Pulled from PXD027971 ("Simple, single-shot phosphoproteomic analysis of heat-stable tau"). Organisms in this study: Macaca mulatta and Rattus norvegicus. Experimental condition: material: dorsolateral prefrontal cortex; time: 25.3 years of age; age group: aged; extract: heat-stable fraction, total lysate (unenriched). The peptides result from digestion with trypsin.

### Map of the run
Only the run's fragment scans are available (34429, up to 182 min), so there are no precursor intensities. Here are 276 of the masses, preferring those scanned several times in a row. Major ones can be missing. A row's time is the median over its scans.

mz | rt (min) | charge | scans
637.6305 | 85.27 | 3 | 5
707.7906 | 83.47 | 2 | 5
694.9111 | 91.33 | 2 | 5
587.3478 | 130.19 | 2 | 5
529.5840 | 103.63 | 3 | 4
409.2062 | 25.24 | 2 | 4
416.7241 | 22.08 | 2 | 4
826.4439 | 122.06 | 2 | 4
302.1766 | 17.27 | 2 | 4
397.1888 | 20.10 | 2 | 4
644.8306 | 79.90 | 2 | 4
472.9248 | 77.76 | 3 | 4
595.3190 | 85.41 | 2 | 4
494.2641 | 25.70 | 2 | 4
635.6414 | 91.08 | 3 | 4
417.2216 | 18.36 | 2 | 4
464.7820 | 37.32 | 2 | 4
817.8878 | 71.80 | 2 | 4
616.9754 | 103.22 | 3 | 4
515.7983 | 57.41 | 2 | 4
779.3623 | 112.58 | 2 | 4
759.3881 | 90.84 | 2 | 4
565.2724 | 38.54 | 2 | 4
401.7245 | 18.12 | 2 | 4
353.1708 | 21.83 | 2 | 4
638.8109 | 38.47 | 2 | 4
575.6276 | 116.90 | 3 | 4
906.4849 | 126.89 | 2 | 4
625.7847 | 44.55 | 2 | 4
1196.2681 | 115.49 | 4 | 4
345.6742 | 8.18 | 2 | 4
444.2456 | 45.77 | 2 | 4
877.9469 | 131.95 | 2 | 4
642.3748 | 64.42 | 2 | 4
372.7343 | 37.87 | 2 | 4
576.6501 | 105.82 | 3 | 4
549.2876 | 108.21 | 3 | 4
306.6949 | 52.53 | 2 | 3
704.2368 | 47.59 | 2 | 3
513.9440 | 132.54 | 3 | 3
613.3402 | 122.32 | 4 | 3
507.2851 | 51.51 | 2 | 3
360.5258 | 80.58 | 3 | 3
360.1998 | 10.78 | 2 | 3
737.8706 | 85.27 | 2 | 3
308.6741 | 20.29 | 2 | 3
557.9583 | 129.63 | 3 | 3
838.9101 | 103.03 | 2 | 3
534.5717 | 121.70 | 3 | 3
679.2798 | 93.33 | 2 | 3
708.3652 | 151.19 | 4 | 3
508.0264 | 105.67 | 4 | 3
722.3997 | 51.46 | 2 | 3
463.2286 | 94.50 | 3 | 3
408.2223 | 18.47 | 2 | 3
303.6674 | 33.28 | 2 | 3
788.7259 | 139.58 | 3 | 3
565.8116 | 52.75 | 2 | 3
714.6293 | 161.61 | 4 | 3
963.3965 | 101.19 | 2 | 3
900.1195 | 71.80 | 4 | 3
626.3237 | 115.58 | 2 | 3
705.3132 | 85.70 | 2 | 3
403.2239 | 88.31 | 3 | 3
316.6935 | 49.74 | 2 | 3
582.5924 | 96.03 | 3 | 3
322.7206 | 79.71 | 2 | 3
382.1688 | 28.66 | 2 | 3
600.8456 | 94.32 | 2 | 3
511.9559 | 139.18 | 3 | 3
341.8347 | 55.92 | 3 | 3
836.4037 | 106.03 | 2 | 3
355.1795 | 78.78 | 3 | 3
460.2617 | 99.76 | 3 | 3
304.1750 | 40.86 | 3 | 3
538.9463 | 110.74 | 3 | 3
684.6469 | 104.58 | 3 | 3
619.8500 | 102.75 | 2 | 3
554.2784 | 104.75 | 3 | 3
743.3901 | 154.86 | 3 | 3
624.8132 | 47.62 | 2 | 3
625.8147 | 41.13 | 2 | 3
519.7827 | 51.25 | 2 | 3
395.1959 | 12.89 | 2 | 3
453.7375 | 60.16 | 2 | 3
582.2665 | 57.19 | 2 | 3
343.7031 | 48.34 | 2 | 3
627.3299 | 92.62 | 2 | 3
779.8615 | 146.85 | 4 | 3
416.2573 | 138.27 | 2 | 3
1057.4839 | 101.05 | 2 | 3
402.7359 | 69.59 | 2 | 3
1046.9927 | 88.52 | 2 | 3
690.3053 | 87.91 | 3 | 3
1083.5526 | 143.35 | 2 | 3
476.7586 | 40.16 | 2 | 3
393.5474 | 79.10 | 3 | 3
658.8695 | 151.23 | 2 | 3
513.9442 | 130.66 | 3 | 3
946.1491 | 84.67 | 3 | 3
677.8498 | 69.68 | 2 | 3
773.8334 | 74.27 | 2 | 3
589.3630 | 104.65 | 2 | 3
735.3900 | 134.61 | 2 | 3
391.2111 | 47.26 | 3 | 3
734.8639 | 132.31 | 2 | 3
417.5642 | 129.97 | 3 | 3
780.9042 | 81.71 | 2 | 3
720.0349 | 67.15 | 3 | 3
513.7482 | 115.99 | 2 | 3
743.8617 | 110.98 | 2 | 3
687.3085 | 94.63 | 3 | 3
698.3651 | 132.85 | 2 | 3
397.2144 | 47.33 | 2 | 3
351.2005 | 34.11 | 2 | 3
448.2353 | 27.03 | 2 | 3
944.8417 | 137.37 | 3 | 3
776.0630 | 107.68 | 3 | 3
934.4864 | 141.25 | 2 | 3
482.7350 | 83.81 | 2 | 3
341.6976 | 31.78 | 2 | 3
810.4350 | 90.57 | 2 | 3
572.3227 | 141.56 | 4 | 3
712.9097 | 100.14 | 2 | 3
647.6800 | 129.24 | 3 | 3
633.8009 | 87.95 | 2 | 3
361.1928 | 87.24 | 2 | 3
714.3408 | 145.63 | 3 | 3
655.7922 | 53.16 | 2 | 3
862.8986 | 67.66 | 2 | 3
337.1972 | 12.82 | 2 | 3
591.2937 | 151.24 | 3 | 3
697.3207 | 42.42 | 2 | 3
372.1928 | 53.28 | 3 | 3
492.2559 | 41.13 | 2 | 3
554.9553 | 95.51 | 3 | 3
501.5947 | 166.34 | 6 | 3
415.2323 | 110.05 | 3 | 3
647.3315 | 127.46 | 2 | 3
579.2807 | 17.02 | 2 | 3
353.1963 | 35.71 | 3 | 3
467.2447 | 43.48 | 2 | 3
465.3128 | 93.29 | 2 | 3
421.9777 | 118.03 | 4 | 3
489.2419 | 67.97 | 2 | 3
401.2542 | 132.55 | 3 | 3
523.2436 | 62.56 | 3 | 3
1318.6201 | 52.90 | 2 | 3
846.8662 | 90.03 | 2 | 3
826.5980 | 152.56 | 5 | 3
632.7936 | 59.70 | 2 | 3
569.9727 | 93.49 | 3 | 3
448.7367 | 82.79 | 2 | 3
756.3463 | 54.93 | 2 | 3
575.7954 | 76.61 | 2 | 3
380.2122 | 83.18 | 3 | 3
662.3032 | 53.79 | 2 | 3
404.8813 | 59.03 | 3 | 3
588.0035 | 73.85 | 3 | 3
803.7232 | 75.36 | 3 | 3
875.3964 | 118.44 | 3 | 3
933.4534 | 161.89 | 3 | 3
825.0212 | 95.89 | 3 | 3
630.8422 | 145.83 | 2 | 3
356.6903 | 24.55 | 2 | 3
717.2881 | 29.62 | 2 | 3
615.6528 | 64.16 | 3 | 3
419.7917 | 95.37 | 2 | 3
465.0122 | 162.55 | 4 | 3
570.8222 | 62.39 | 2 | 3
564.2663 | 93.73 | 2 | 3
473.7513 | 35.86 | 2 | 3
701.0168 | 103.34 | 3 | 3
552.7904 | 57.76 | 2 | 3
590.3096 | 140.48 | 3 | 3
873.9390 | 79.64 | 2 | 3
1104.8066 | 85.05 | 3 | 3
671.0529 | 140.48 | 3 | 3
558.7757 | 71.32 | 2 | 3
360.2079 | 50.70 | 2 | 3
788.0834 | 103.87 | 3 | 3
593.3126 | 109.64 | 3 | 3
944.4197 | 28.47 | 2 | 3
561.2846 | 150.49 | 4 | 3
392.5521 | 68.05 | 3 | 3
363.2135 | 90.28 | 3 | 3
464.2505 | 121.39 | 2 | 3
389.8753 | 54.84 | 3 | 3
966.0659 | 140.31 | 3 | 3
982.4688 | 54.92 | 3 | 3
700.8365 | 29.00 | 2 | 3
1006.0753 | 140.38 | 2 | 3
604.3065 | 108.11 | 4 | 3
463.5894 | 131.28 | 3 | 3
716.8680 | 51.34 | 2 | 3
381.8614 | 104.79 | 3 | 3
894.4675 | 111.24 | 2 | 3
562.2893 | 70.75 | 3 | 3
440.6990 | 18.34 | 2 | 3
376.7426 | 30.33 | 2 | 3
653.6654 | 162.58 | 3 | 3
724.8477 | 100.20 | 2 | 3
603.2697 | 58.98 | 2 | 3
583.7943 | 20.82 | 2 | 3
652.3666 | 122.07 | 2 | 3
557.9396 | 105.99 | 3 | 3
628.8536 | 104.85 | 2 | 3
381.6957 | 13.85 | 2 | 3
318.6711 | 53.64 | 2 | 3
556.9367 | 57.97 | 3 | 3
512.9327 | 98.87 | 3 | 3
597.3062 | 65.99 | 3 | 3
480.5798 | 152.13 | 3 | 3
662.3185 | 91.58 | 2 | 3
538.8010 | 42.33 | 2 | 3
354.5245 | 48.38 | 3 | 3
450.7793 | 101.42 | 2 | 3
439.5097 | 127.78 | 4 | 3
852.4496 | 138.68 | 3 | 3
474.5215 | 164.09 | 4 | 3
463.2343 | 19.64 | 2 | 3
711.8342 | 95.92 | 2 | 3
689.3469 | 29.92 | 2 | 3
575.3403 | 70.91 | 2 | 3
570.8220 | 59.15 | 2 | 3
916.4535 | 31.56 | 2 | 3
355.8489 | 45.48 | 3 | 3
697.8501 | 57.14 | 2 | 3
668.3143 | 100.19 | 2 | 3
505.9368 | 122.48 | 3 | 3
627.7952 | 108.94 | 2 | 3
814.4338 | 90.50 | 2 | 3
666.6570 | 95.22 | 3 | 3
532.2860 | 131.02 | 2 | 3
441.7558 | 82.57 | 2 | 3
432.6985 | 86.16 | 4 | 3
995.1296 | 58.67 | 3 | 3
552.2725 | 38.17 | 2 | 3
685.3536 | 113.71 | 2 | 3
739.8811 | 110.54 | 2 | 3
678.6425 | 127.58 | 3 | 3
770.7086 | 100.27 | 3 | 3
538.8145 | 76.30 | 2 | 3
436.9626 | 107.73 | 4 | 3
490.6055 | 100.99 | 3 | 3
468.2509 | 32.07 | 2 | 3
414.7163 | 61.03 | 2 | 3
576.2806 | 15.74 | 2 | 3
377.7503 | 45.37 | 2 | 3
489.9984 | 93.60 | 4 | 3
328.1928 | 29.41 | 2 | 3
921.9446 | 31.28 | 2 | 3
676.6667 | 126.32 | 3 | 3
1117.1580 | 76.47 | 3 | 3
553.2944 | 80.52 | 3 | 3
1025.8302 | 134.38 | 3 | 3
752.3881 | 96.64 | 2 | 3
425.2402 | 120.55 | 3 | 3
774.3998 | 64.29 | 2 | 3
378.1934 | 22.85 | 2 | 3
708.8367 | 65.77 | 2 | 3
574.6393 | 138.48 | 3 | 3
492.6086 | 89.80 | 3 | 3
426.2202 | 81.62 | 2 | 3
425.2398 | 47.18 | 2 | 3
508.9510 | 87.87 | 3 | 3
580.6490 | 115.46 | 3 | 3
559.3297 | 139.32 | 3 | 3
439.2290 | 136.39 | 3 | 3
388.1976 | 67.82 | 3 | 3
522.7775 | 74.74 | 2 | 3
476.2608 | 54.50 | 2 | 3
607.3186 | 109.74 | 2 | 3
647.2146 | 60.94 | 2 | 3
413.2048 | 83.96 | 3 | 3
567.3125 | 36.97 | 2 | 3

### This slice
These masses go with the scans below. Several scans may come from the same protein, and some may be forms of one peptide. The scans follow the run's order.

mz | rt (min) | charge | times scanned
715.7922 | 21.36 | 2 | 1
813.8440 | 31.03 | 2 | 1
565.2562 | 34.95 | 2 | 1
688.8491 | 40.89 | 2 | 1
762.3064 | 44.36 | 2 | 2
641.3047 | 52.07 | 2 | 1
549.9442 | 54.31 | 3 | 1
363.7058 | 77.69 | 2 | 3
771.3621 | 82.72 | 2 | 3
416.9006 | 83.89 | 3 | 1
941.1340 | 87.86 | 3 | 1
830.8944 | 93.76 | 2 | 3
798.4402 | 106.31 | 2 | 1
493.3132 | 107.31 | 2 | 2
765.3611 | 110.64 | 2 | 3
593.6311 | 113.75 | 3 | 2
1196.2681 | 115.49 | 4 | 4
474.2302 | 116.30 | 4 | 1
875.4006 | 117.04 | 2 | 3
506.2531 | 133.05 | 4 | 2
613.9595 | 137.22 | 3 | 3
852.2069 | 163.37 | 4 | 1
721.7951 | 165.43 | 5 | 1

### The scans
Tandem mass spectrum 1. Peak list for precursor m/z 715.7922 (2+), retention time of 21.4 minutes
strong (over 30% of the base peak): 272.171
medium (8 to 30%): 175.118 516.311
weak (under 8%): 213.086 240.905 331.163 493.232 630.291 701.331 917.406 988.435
Fragment matches:
ion	m/z
y1	175.118
y5	493.232
y6	630.291
y7	701.331
y9	917.406
y10	988.435
b2	213.086
First choice: DPDDASEAHGSSSR
Confidence: secure, 99%
From: Secretogranin-1 (CHGB, A0A5F8A667)

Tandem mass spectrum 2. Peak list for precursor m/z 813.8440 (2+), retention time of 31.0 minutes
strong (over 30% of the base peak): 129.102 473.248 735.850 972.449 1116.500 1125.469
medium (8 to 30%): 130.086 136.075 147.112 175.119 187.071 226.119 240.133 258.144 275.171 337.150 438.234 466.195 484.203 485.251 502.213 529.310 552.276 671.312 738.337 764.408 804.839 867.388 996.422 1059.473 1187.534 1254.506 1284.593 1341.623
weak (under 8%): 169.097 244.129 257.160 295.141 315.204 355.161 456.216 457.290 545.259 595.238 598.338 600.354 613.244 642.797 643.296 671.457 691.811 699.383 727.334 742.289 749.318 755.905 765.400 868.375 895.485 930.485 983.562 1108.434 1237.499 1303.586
Fragment matches:
ion	m/z
y1	147.112
y2	275.171
y3	438.234
y4	552.276
y6	738.337
y7	867.388
y8	996.422
y9	1125.469
y10	1254.506
y11^2	691.811
y12^2	749.318
b4	502.213
y1-H2O	129.102
y1-NH3	130.086
y2-H2O	257.160
y2-NH3	258.144
y9-NH3	1108.434
b3-H2O	355.161
b4-H2O	484.203
b5-H2O	613.244
b6-H2O	742.289
precursor-H2O^2	804.839
immonium Y	136.075
First choice: EDKEEEEGENYQK
Confidence: secure, 99%
From: Secretogranin-1 (CHGB, A0A5F8A667)

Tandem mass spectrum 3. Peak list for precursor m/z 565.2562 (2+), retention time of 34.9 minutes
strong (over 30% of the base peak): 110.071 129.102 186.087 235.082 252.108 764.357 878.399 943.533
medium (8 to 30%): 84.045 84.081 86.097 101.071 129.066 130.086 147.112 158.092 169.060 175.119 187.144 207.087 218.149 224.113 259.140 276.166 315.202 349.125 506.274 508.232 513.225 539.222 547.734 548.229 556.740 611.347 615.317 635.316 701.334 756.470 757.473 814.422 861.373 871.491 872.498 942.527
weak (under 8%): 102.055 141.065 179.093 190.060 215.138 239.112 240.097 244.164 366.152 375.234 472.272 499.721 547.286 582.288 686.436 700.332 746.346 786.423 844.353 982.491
Fragment matches:
ion	m/z
y1	175.119
y2	276.166
y3	375.234
y4	506.274
y5	635.316
y6	764.357
y7	878.399
y8^2	508.232
b2	252.108
b3	366.152
y1-NH3	158.092
y2-NH3	259.140
y6-H2O	746.346
y7-NH3	861.373
y8-NH3^2	499.721
b2-NH3	235.082
b3-NH3	349.125
a2	224.113
precursor-NH3^2	556.740
immonium E-H2O	84.045
immonium E	102.055
immonium H	110.071
First choice: NHNEEMVTR
Confidence: secure, 99%
From: Secretogranin-1 (CHGB, A0A5F8A667)

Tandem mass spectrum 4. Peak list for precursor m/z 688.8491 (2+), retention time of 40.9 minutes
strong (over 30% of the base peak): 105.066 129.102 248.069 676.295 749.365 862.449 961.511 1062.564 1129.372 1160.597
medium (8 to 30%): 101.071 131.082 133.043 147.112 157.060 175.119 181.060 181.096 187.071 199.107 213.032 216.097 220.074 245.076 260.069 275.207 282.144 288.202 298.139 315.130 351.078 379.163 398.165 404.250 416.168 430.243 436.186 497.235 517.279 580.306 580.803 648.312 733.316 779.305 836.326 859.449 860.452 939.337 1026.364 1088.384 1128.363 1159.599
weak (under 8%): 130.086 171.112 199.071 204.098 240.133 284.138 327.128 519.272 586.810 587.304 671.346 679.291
Fragment matches:
ion	m/z
y1	147.112
y2	275.207
y3	404.250
y4	519.272
y5	648.312
y6	749.365
y7	862.449
y8	961.511
y9	1062.564
b2	187.071
b3	315.130
y1-H2O	129.102
y1-NH3	130.086
y10-H2O^2	586.810
y10-NH3^2	587.304
b4-H2O	398.165
b5-H2O	497.235
immonium Q	101.071
First choice: ADQTVLTEDEKK
Confidence: secure, 99%
From: Secretogranin-1 (CHGB, A0A5F8A667)

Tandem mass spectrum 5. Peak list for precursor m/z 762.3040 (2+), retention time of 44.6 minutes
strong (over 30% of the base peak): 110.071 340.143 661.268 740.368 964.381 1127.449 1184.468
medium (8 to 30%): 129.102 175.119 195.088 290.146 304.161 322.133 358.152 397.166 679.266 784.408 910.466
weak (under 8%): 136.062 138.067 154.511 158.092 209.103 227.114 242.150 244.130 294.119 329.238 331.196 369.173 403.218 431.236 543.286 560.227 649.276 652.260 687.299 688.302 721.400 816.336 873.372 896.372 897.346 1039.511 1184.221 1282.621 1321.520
Fragment matches:
ion	m/z
y1	175.119
y2	304.161
y5	649.276
y8	964.381
y9	1127.449
y10	1184.468
y11	1321.520
y11^2	661.268
b3	340.143
b4	397.166
b5	560.227
y1-NH3	158.092
y11-H2O^2	652.260
b3-H2O	322.133
internal HG	195.088
internal AH	209.103
internal HGY	358.152
immonium H	110.071
First choice: MAHGYGEESEEER
Confidence: secure, 99%
From: Secretogranin-1 (CHGB, A0A5F8A667)

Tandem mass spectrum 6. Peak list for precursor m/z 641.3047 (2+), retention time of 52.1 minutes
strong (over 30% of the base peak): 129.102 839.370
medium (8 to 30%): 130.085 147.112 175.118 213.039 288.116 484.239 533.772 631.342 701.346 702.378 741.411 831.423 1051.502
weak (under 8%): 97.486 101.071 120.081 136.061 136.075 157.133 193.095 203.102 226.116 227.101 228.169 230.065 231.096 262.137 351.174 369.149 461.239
Fragment matches:
ion	m/z
y1	175.118
y4	461.239
y6	631.342
y7	702.378
y8	831.423
y10	1051.502
b2	231.096
b3	288.116
a2	203.102
immonium Q	101.071
immonium Y	136.075
First choice: TEGYEAGLASQR
Confidence: secure, 99%
From: Zinc finger protein ZPR1 (ZPR1, F6WX57)

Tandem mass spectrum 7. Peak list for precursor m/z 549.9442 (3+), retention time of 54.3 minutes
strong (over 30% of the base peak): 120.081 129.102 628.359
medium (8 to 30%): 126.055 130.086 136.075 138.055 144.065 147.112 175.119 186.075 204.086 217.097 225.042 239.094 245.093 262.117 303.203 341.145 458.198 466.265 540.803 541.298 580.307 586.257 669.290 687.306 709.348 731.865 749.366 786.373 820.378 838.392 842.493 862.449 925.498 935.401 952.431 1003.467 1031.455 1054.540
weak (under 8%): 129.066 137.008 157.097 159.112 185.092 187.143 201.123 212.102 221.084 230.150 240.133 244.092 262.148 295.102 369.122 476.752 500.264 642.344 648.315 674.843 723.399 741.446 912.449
Against scan 4, this peptide measures about 271.13 Da heavier. Recurring here: that scan's y1, y5, y6 and y7. Moved by the same mass: scan 4's b2 to 458.198 (b4 here), b3 to 586.257 (b5 here).
Fragment matches:
ion	m/z
y1	147.112
y5	648.315
y6	749.366
y7	862.449
b4	458.198
b5	586.257
b6	687.306
b7	786.373
y1-H2O	129.102
y1-NH3	130.086
b6-H2O	669.290
First choice: DRADQTVLTEDEKK
Confidence: secure, 99%
From: Secretogranin-1 (CHGB, A0A5F8A667)
Likely interfering peptide: FNEENYGVK, 2+, precursor 550.26. Ions: b2 262.117, y3 303.203, y4 466.265, y5 580.307, y6 709.348, y7 838.392, y8 952.431

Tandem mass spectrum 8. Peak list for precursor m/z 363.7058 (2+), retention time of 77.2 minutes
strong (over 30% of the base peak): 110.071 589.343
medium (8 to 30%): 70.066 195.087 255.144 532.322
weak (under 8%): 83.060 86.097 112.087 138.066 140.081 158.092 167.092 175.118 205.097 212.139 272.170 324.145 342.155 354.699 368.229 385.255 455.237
Fragment matches: none
First choice: unknown

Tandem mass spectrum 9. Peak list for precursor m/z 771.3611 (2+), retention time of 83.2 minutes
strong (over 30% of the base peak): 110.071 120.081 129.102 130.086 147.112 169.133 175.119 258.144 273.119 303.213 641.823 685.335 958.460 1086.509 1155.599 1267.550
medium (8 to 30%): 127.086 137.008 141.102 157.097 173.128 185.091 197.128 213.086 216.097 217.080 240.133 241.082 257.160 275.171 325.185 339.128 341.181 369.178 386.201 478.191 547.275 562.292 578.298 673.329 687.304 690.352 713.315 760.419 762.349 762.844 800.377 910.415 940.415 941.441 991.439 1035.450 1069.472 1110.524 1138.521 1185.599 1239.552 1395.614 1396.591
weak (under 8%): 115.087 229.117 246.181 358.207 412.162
Fragment matches:
ion	m/z
y1	147.112
y2	275.171
b3	258.144
b4	386.201
b11	1267.550
b12	1395.614
y1-H2O	129.102
y1-NH3	130.086
y2-H2O	257.160
b3-H2O	240.133
b4-NH3	369.178
a2	173.128
a4	358.207
a11	1239.552
precursor-H2O^2	762.349
precursor-NH3^2	762.844
internal SGQ	273.119
immonium F	120.081
First choice: ISGQDIFM(+15.99)TEEQK
Confidence: uncertain, 45%
From: Sodium channel protein (Scn11a, A6I3X7, Rattus norvegicus), if the peptide is right

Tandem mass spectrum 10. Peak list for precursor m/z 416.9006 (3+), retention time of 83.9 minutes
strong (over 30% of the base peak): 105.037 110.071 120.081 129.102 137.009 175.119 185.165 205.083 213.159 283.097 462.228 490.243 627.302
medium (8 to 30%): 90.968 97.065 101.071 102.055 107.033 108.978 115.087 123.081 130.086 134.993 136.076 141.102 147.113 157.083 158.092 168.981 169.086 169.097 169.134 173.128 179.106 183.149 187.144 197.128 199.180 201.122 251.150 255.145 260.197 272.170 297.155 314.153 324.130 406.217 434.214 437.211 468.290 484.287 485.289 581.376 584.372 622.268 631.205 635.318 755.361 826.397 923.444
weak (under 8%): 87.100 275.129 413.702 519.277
Fragment matches:
ion	m/z
y1	175.119
y4	490.243
y5	627.302
y5^2	314.153
y6	755.361
y7	826.397
y7^2	413.702
y8	923.444
y8^2	462.228
b2	213.159
y1-NH3	158.092
a2	185.165
internal PAQ	297.155
internal PAQH	434.214
immonium Q	101.071
immonium H	110.071
First choice: VLLPAQHPMSR
Confidence: secure, 99%
From: GPRIN family member 3 (GPRIN3, A0A5F7ZUZ2)

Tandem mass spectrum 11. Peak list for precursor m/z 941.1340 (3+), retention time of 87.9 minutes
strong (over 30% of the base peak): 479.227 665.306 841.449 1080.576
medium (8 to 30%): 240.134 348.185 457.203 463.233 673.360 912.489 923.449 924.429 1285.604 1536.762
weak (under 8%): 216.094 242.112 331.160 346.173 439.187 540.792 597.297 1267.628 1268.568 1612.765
Fragment matches:
ion	m/z
y7	673.360
y9	841.449
y10	912.489
y12	1080.576
y12^2	540.792
y17	1536.762
b3	240.134
b13	1285.604
internal SPG	242.112
internal PGSSQ	457.203
internal PGNSQL	597.297
First choice: APATFNSPGNSQLPGSSQPAAPAPSSVAGR
Confidence: uncertain, 60%
From: GPRIN family member 3 (GPRIN3, A0A5F7ZUZ2), if the peptide is right

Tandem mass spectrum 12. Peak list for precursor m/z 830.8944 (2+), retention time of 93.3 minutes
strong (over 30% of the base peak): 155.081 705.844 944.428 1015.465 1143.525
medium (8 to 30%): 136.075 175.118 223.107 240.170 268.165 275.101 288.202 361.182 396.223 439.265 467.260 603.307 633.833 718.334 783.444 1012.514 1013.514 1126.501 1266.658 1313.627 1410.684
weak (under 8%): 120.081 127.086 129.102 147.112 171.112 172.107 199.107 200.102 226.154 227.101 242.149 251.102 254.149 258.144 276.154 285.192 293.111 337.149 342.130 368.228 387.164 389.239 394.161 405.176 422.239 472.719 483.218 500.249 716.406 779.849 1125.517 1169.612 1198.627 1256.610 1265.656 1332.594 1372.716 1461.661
Fragment matches:
ion	m/z
y1	175.118
y3	361.182
y5	603.307
y6	718.334
y8	944.428
y8^2	472.719
y9	1015.465
y10	1143.525
y11	1256.610
y12	1313.627
y13	1410.684
y13^2	705.844
b2	251.102
b4	405.176
y10-H2O	1125.517
y10-NH3	1126.501
b4-H2O	387.164
b5-H2O	500.249
a2	223.107
internal PG-CO	127.086
internal PG	155.081
internal GI	171.112
internal QA-CO	172.107
internal PE-CO	199.107
internal QA	200.102
internal PE	227.101
internal IQ	242.149
internal PGI	268.165
internal PED	342.130
internal PGIQ	396.223
internal PGIQA	467.260
immonium Y	136.075
First choice: SYPGIQAPEDLEGER
Confidence: secure, 99%
From: Secretogranin-1 (CHGB, A0A5F8A667)

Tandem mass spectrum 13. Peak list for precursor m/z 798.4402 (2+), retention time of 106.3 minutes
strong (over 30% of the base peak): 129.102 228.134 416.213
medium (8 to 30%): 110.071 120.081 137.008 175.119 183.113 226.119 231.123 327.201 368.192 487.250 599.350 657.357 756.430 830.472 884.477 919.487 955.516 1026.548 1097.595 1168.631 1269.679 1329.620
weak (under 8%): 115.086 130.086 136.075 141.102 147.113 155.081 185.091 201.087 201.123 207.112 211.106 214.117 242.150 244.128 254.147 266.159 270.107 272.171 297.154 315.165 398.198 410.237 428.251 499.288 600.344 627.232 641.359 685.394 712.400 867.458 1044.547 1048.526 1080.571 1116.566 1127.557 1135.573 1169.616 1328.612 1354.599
Fragment matches:
ion	m/z
y1	147.113
y4	416.213
y5	487.250
y6	600.344
y7	657.357
y8	756.430
y9	884.477
y10	955.516
y11	1026.548
y12	1097.595
y13	1168.631
y14	1269.679
b2	228.134
b3	327.201
b4	428.251
b5	499.288
b7	641.359
b8	712.400
y1-H2O	129.102
y1-NH3	130.086
y2-H2O	244.128
y4-H2O	398.198
y9-NH3	867.458
y12-NH3	1080.571
b2-NH3	211.106
b4-H2O	410.237
internal PG	155.081
internal VT-H2O	183.113
internal VT	201.123
internal NV	214.117
internal APG	226.119
internal GLA	242.150
internal PGD	270.107
internal NVT-H2O	297.154
internal NVT	315.165
First choice: LNVTAAAAQVGLAPGDK
Confidence: secure, 99%
From: GPRIN family member 3 (GPRIN3, A0A5F7ZUZ2)

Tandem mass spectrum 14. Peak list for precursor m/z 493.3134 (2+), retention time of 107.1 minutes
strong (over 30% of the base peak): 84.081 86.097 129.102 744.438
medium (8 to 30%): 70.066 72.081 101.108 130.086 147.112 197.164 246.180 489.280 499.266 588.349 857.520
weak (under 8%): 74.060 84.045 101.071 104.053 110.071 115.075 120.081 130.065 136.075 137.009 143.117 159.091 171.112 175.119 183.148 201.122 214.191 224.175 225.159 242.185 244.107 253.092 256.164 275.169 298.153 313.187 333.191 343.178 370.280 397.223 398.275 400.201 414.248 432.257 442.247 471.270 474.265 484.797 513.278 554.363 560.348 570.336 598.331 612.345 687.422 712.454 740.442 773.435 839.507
Fragment matches:
ion	m/z
y1	147.112
y2	246.180
y3	432.257
y4	489.280
y5	588.349
y6	687.422
y7	744.438
y8	857.520
b2	242.185
b4	398.275
b6	554.363
b7	740.442
b8	839.507
y1-H2O	129.102
y1-NH3	130.086
y3-H2O	414.248
y4-H2O	471.270
b2-H2O	224.175
b2-NH3	225.159
a1	101.108
a2	214.191
a4	370.280
precursor-NH3^2	484.797
internal IG-CO	143.117
internal IG	171.112
internal GW	244.107
internal GVV	256.164
internal GVVG	313.187
internal VGW	343.178
immonium V	72.081
immonium K-NH3	84.081
immonium L/I	86.097
immonium W	159.091
First choice: KIGVVGWVK
Confidence: secure, 99%
From: Acylphosphatase (ACYP2, A0A1D5RJS7)

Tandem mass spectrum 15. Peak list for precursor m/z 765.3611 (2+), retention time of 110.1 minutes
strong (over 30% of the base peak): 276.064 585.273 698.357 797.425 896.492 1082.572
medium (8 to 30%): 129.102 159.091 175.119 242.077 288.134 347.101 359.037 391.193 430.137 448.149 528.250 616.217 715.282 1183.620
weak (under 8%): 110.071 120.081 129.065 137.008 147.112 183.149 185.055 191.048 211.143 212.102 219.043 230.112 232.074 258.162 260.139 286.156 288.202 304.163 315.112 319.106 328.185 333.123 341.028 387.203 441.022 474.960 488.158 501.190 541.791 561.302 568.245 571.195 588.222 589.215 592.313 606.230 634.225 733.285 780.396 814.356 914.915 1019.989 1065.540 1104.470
Fragment matches: none
First choice: not identified

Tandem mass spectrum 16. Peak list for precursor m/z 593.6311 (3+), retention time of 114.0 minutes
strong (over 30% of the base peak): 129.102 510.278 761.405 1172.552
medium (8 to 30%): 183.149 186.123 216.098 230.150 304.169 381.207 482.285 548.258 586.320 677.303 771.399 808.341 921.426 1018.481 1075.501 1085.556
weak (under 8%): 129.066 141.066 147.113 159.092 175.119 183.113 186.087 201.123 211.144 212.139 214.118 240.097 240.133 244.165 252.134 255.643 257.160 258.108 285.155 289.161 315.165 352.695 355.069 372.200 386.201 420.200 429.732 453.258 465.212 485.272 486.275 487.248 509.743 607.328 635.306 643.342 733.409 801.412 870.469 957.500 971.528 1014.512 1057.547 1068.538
Fragment matches:
ion	m/z
y1	147.113
y4^2	240.133
y5	607.328
y5^2	304.169
y6^2	352.695
y7	761.405
y7^2	381.207
b9	1018.481
b10	1075.501
b11	1172.552
y1-H2O	129.102
y2-H2O	257.160
a3	230.150
First choice: AVSSC(+57.02)QEKKGPQGFQK
Confidence: favoured, 75%
From: Cation-independent mannose-6-phosphate receptor (Igf2r, G3V824, Rattus norvegicus), if the peptide is right

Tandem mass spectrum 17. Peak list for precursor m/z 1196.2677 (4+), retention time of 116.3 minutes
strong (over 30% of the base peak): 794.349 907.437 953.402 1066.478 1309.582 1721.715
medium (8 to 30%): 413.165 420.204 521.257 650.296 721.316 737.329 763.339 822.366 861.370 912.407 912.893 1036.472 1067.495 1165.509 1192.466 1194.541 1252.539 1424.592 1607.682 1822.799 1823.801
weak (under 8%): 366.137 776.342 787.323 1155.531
Fragment matches: none
First choice: unknown

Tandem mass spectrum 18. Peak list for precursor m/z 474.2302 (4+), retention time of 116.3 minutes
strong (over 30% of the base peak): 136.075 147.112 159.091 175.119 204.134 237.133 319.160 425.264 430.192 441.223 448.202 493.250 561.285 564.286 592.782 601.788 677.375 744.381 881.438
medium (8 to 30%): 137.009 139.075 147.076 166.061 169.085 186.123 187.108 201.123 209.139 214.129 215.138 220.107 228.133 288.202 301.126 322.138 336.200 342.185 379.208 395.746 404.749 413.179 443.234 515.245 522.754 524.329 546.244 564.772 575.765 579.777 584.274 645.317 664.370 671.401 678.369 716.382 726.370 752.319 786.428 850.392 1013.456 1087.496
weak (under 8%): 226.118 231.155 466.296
Fragment matches:
ion	m/z
y1	147.112
y2	204.134
y3	319.160
y4	448.202
y5	561.285
y8	850.392
y9	1013.456
y10^2	575.765
b2	214.129
b3	342.185
b4	443.234
b5	546.244
b6	645.317
b7	744.381
b8	881.438
b8^2	441.223
b9^2	522.754
b11^2	601.788
y2-H2O	186.123
y2-NH3	187.108
y4-H2O	430.192
b7-H2O	726.370
b11-H2O^2	592.782
a7	716.382
internal VH-CO	209.139
internal VH	237.133
internal HY	301.126
internal YTG	322.138
internal VVH	336.200
immonium Y	136.075
First choice: RGQTCVVHYTGMLEDGK
Confidence: secure, 99%
From: peptidylprolyl isomerase (EGK_16164, A0A8J8YH43)

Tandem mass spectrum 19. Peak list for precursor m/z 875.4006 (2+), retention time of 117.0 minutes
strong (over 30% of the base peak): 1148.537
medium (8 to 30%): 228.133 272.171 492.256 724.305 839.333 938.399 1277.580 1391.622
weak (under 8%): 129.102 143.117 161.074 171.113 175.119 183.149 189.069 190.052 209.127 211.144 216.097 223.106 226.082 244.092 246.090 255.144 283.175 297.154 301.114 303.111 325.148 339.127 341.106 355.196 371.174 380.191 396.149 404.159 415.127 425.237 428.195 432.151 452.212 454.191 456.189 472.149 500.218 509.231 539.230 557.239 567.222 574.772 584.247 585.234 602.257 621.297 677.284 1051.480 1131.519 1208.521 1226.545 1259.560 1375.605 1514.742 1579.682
Fragment matches:
ion	m/z
y1	175.119
y2	272.171
y4	492.256
y5	621.297
y6	724.305
y7	839.333
y8	938.399
y9	1051.480
y10	1148.537
y10^2	574.772
y11	1277.580
y12	1391.622
y14	1579.682
b2	171.113
b3	228.133
b6	602.257
y2-NH3	255.144
y10-NH3	1131.519
y11-H2O	1259.560
b5-NH3	456.189
b6-H2O	584.247
b6-NH3	585.234
a2	143.117
internal GM-CO	161.074
internal PL-CO	183.149
internal GM	189.069
internal PL	211.144
internal NE-CO	216.097
internal NE-H2O	226.082
internal NE	244.092
internal MN	246.090
internal GMN	303.111
internal PLVD	425.237
internal GMNE	432.151
First choice: GIGMNEPLVDCEGYPR
Confidence: secure, 99%
From: 26S proteasome non-ATPase regulatory subunit 9 (PSMD9, G7N617)

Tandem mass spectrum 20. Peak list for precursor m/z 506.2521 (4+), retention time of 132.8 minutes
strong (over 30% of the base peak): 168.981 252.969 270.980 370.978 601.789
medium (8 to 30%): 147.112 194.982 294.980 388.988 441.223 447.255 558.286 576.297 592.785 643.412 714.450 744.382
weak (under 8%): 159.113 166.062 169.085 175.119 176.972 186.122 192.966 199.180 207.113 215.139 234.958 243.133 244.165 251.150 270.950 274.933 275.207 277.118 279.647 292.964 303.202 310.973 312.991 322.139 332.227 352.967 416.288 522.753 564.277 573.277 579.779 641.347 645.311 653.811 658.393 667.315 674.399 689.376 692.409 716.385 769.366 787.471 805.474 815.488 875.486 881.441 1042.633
Against scan 18, this peptide measures about 128.09 Da heavier. Shared peaks include scan 18's b6, b7, b8, b8^2, b9^2, b11^2 and y1. Moved by the same mass: that scan's y2 to 332.227 (y3 here), y3 to 447.255 (y4 here), y4 to 576.297 (y5 here), y5 to 689.376 (y6 here).
Fragment matches:
ion	m/z
y1	147.112
y2	275.207
y3	332.227
y4	447.255
y5	576.297
y6	689.376
b6	645.311
b7	744.382
b8	881.441
b8^2	441.223
b9^2	522.753
b10^2	573.277
b11^2	601.789
b12^2	667.315
y5-H2O	558.286
y5-H2O^2	279.647
b10-H2O^2	564.277
b11-H2O^2	592.785
a7	716.385
internal YTG	322.139
First choice: RGQTCVVHYTGMLEDGKK
Confidence: secure, 99%
From: peptidylprolyl isomerase (EGK_16164, A0A8J8YH43)

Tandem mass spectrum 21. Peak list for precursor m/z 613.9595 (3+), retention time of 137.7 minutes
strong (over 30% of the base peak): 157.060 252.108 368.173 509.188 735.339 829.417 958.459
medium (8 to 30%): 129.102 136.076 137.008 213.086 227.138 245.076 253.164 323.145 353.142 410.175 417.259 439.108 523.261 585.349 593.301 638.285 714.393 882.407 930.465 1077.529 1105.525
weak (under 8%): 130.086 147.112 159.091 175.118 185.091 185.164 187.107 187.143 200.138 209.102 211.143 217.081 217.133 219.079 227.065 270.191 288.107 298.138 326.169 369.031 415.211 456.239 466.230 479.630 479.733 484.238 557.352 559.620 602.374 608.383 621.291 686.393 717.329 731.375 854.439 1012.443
Fragment matches: none
First choice: unknown

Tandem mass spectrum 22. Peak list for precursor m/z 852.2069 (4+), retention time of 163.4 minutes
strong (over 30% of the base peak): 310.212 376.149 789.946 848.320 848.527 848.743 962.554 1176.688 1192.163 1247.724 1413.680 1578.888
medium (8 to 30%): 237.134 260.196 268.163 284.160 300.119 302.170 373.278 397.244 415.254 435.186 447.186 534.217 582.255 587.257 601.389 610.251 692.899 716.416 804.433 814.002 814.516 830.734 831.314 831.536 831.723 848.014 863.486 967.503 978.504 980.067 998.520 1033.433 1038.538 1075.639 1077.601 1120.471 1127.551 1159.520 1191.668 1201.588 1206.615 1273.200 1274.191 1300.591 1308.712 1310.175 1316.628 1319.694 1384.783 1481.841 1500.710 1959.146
Fragment matches:
ion	m/z
y2	260.196
y3	373.278
y5	601.389
y6	716.416
y7	863.486
y8	962.554
y9	1075.639
y10	1176.688
y11	1247.724
y12	1384.783
y12^2	692.899
y13	1481.841
y14	1578.888
y14^2	789.946
y18	1959.146
y18^2	980.067
y23^2	1191.668
y24^2	1273.200
y25^2	1308.712
b4	415.254
b3-H2O	310.212
b4-H2O	397.244
internal PGI	268.163
internal TIS-H2O	284.160
internal SPD	300.119
internal TIS	302.170
internal PDY	376.149
internal PDYA	447.186
internal PDYAY	610.251
y23^2 M+1	1192.163
First choice: LTISPDYAYGATGHPGIIPPHATLVFDVELLK
Confidence: secure, 99%
From: peptidylprolyl isomerase (EGK_16164, A0A8J8YH43)

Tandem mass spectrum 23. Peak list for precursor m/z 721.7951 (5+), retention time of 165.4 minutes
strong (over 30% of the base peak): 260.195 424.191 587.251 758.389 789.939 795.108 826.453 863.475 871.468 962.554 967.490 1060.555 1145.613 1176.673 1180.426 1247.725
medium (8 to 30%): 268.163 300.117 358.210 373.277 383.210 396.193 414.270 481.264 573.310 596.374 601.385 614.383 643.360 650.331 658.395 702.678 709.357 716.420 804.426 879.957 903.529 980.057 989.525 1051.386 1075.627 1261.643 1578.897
Compared with scan 22, this peptide measures about 199.14 Da heavier. The peaks in common include that scan's y7, y8, y9, y10, y11, y14, y14^2 and y18^2. Moved by the same mass: that scan's b4 to 614.383 (b6 here).
Fragment matches:
ion	m/z
y2	260.195
y3	373.277
y5	601.385
y6	716.420
y7	863.475
y8	962.554
y9	1075.627
y10	1176.673
y11	1247.725
y14	1578.897
y14^2	789.939
y18^2	980.057
b4	414.270
b6	614.383
b8	826.453
b9	989.525
b10	1060.555
b6-H2O	596.374
internal PGI	268.163
internal SPD	300.117
First choice: AKLTISPDYAYGATGHPGIIPPHATLVFDVELLK
Confidence: probable, 90%
From: peptidylprolyl isomerase (EGK_16164, A0A8J8YH43)

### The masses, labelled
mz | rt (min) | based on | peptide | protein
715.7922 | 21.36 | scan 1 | DPDDASEAHGSSSR | CHGB
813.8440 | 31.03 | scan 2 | EDKEEEEGENYQK | CHGB
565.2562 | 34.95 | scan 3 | NHNEEMVTR | CHGB
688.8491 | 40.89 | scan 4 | ADQTVLTEDEKK | CHGB
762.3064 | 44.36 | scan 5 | MAHGYGEESEEER | CHGB
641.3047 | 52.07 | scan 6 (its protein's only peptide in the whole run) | TEGYEAGLASQR | ZPR1 (rests on one peptide)
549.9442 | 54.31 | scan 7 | DRADQTVLTEDEKK | CHGB
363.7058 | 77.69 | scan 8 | unknown | -
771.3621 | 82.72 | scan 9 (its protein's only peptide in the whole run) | ISGQDIFM(+15.99)TEEQK (only a guess) | Scn11a, if the peptide is right (rests on one peptide)
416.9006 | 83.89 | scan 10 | VLLPAQHPMSR | GPRIN3
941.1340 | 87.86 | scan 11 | APATFNSPGNSQLPGSSQPAAPAPSSVAGR (uncertain) | GPRIN3, if the peptide is right
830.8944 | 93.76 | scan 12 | SYPGIQAPEDLEGER | CHGB
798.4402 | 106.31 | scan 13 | LNVTAAAAQVGLAPGDK | GPRIN3
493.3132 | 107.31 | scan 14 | KIGVVGWVK | ACYP2
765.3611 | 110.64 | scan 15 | unknown | -
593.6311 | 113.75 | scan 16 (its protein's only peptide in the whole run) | AVSSC(+57.02)QEKKGPQGFQK (uncertain) | Igf2r, if the peptide is right (rests on one peptide)
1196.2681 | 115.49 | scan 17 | unknown | -
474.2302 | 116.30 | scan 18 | RGQTCVVHYTGMLEDGK | peptidylprolyl isomerase (A0A8J8YH43)
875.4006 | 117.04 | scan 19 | GIGMNEPLVDCEGYPR | PSMD9
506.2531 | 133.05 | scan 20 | RGQTCVVHYTGMLEDGKK | peptidylprolyl isomerase (A0A8J8YH43)
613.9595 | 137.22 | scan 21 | unknown | -
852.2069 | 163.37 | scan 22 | LTISPDYAYGATGHPGIIPPHATLVFDVELLK | peptidylprolyl isomerase (A0A8J8YH43)
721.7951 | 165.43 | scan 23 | AKLTISPDYAYGATGHPGIIPPHATLVFDVELLK | peptidylprolyl isomerase (A0A8J8YH43)

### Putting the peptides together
- Scans 1, 2, 3, 4, 5, 7 and 12: 7 peptides of Secretogranin-1 (CHGB, A0A5F8A667). These scans cover residues 80-88, 141-154, 216-228, 400-414, 450-462 and 694-707 of its 730 residues.
- Scans 10 and 13: 2 peptides of GPRIN family member 3 (GPRIN3, A0A5F7ZUZ2). These scans cover residues 284-294 and 647-663 of its 776 residues. Scan 11 may belong here too.
- Scans 18, 20, 22 and 23: 4 peptides of peptidylprolyl isomerase (EGK_16164, A0A8J8YH43). These scans cover residues 19-36 and 73-106 of its 108 residues.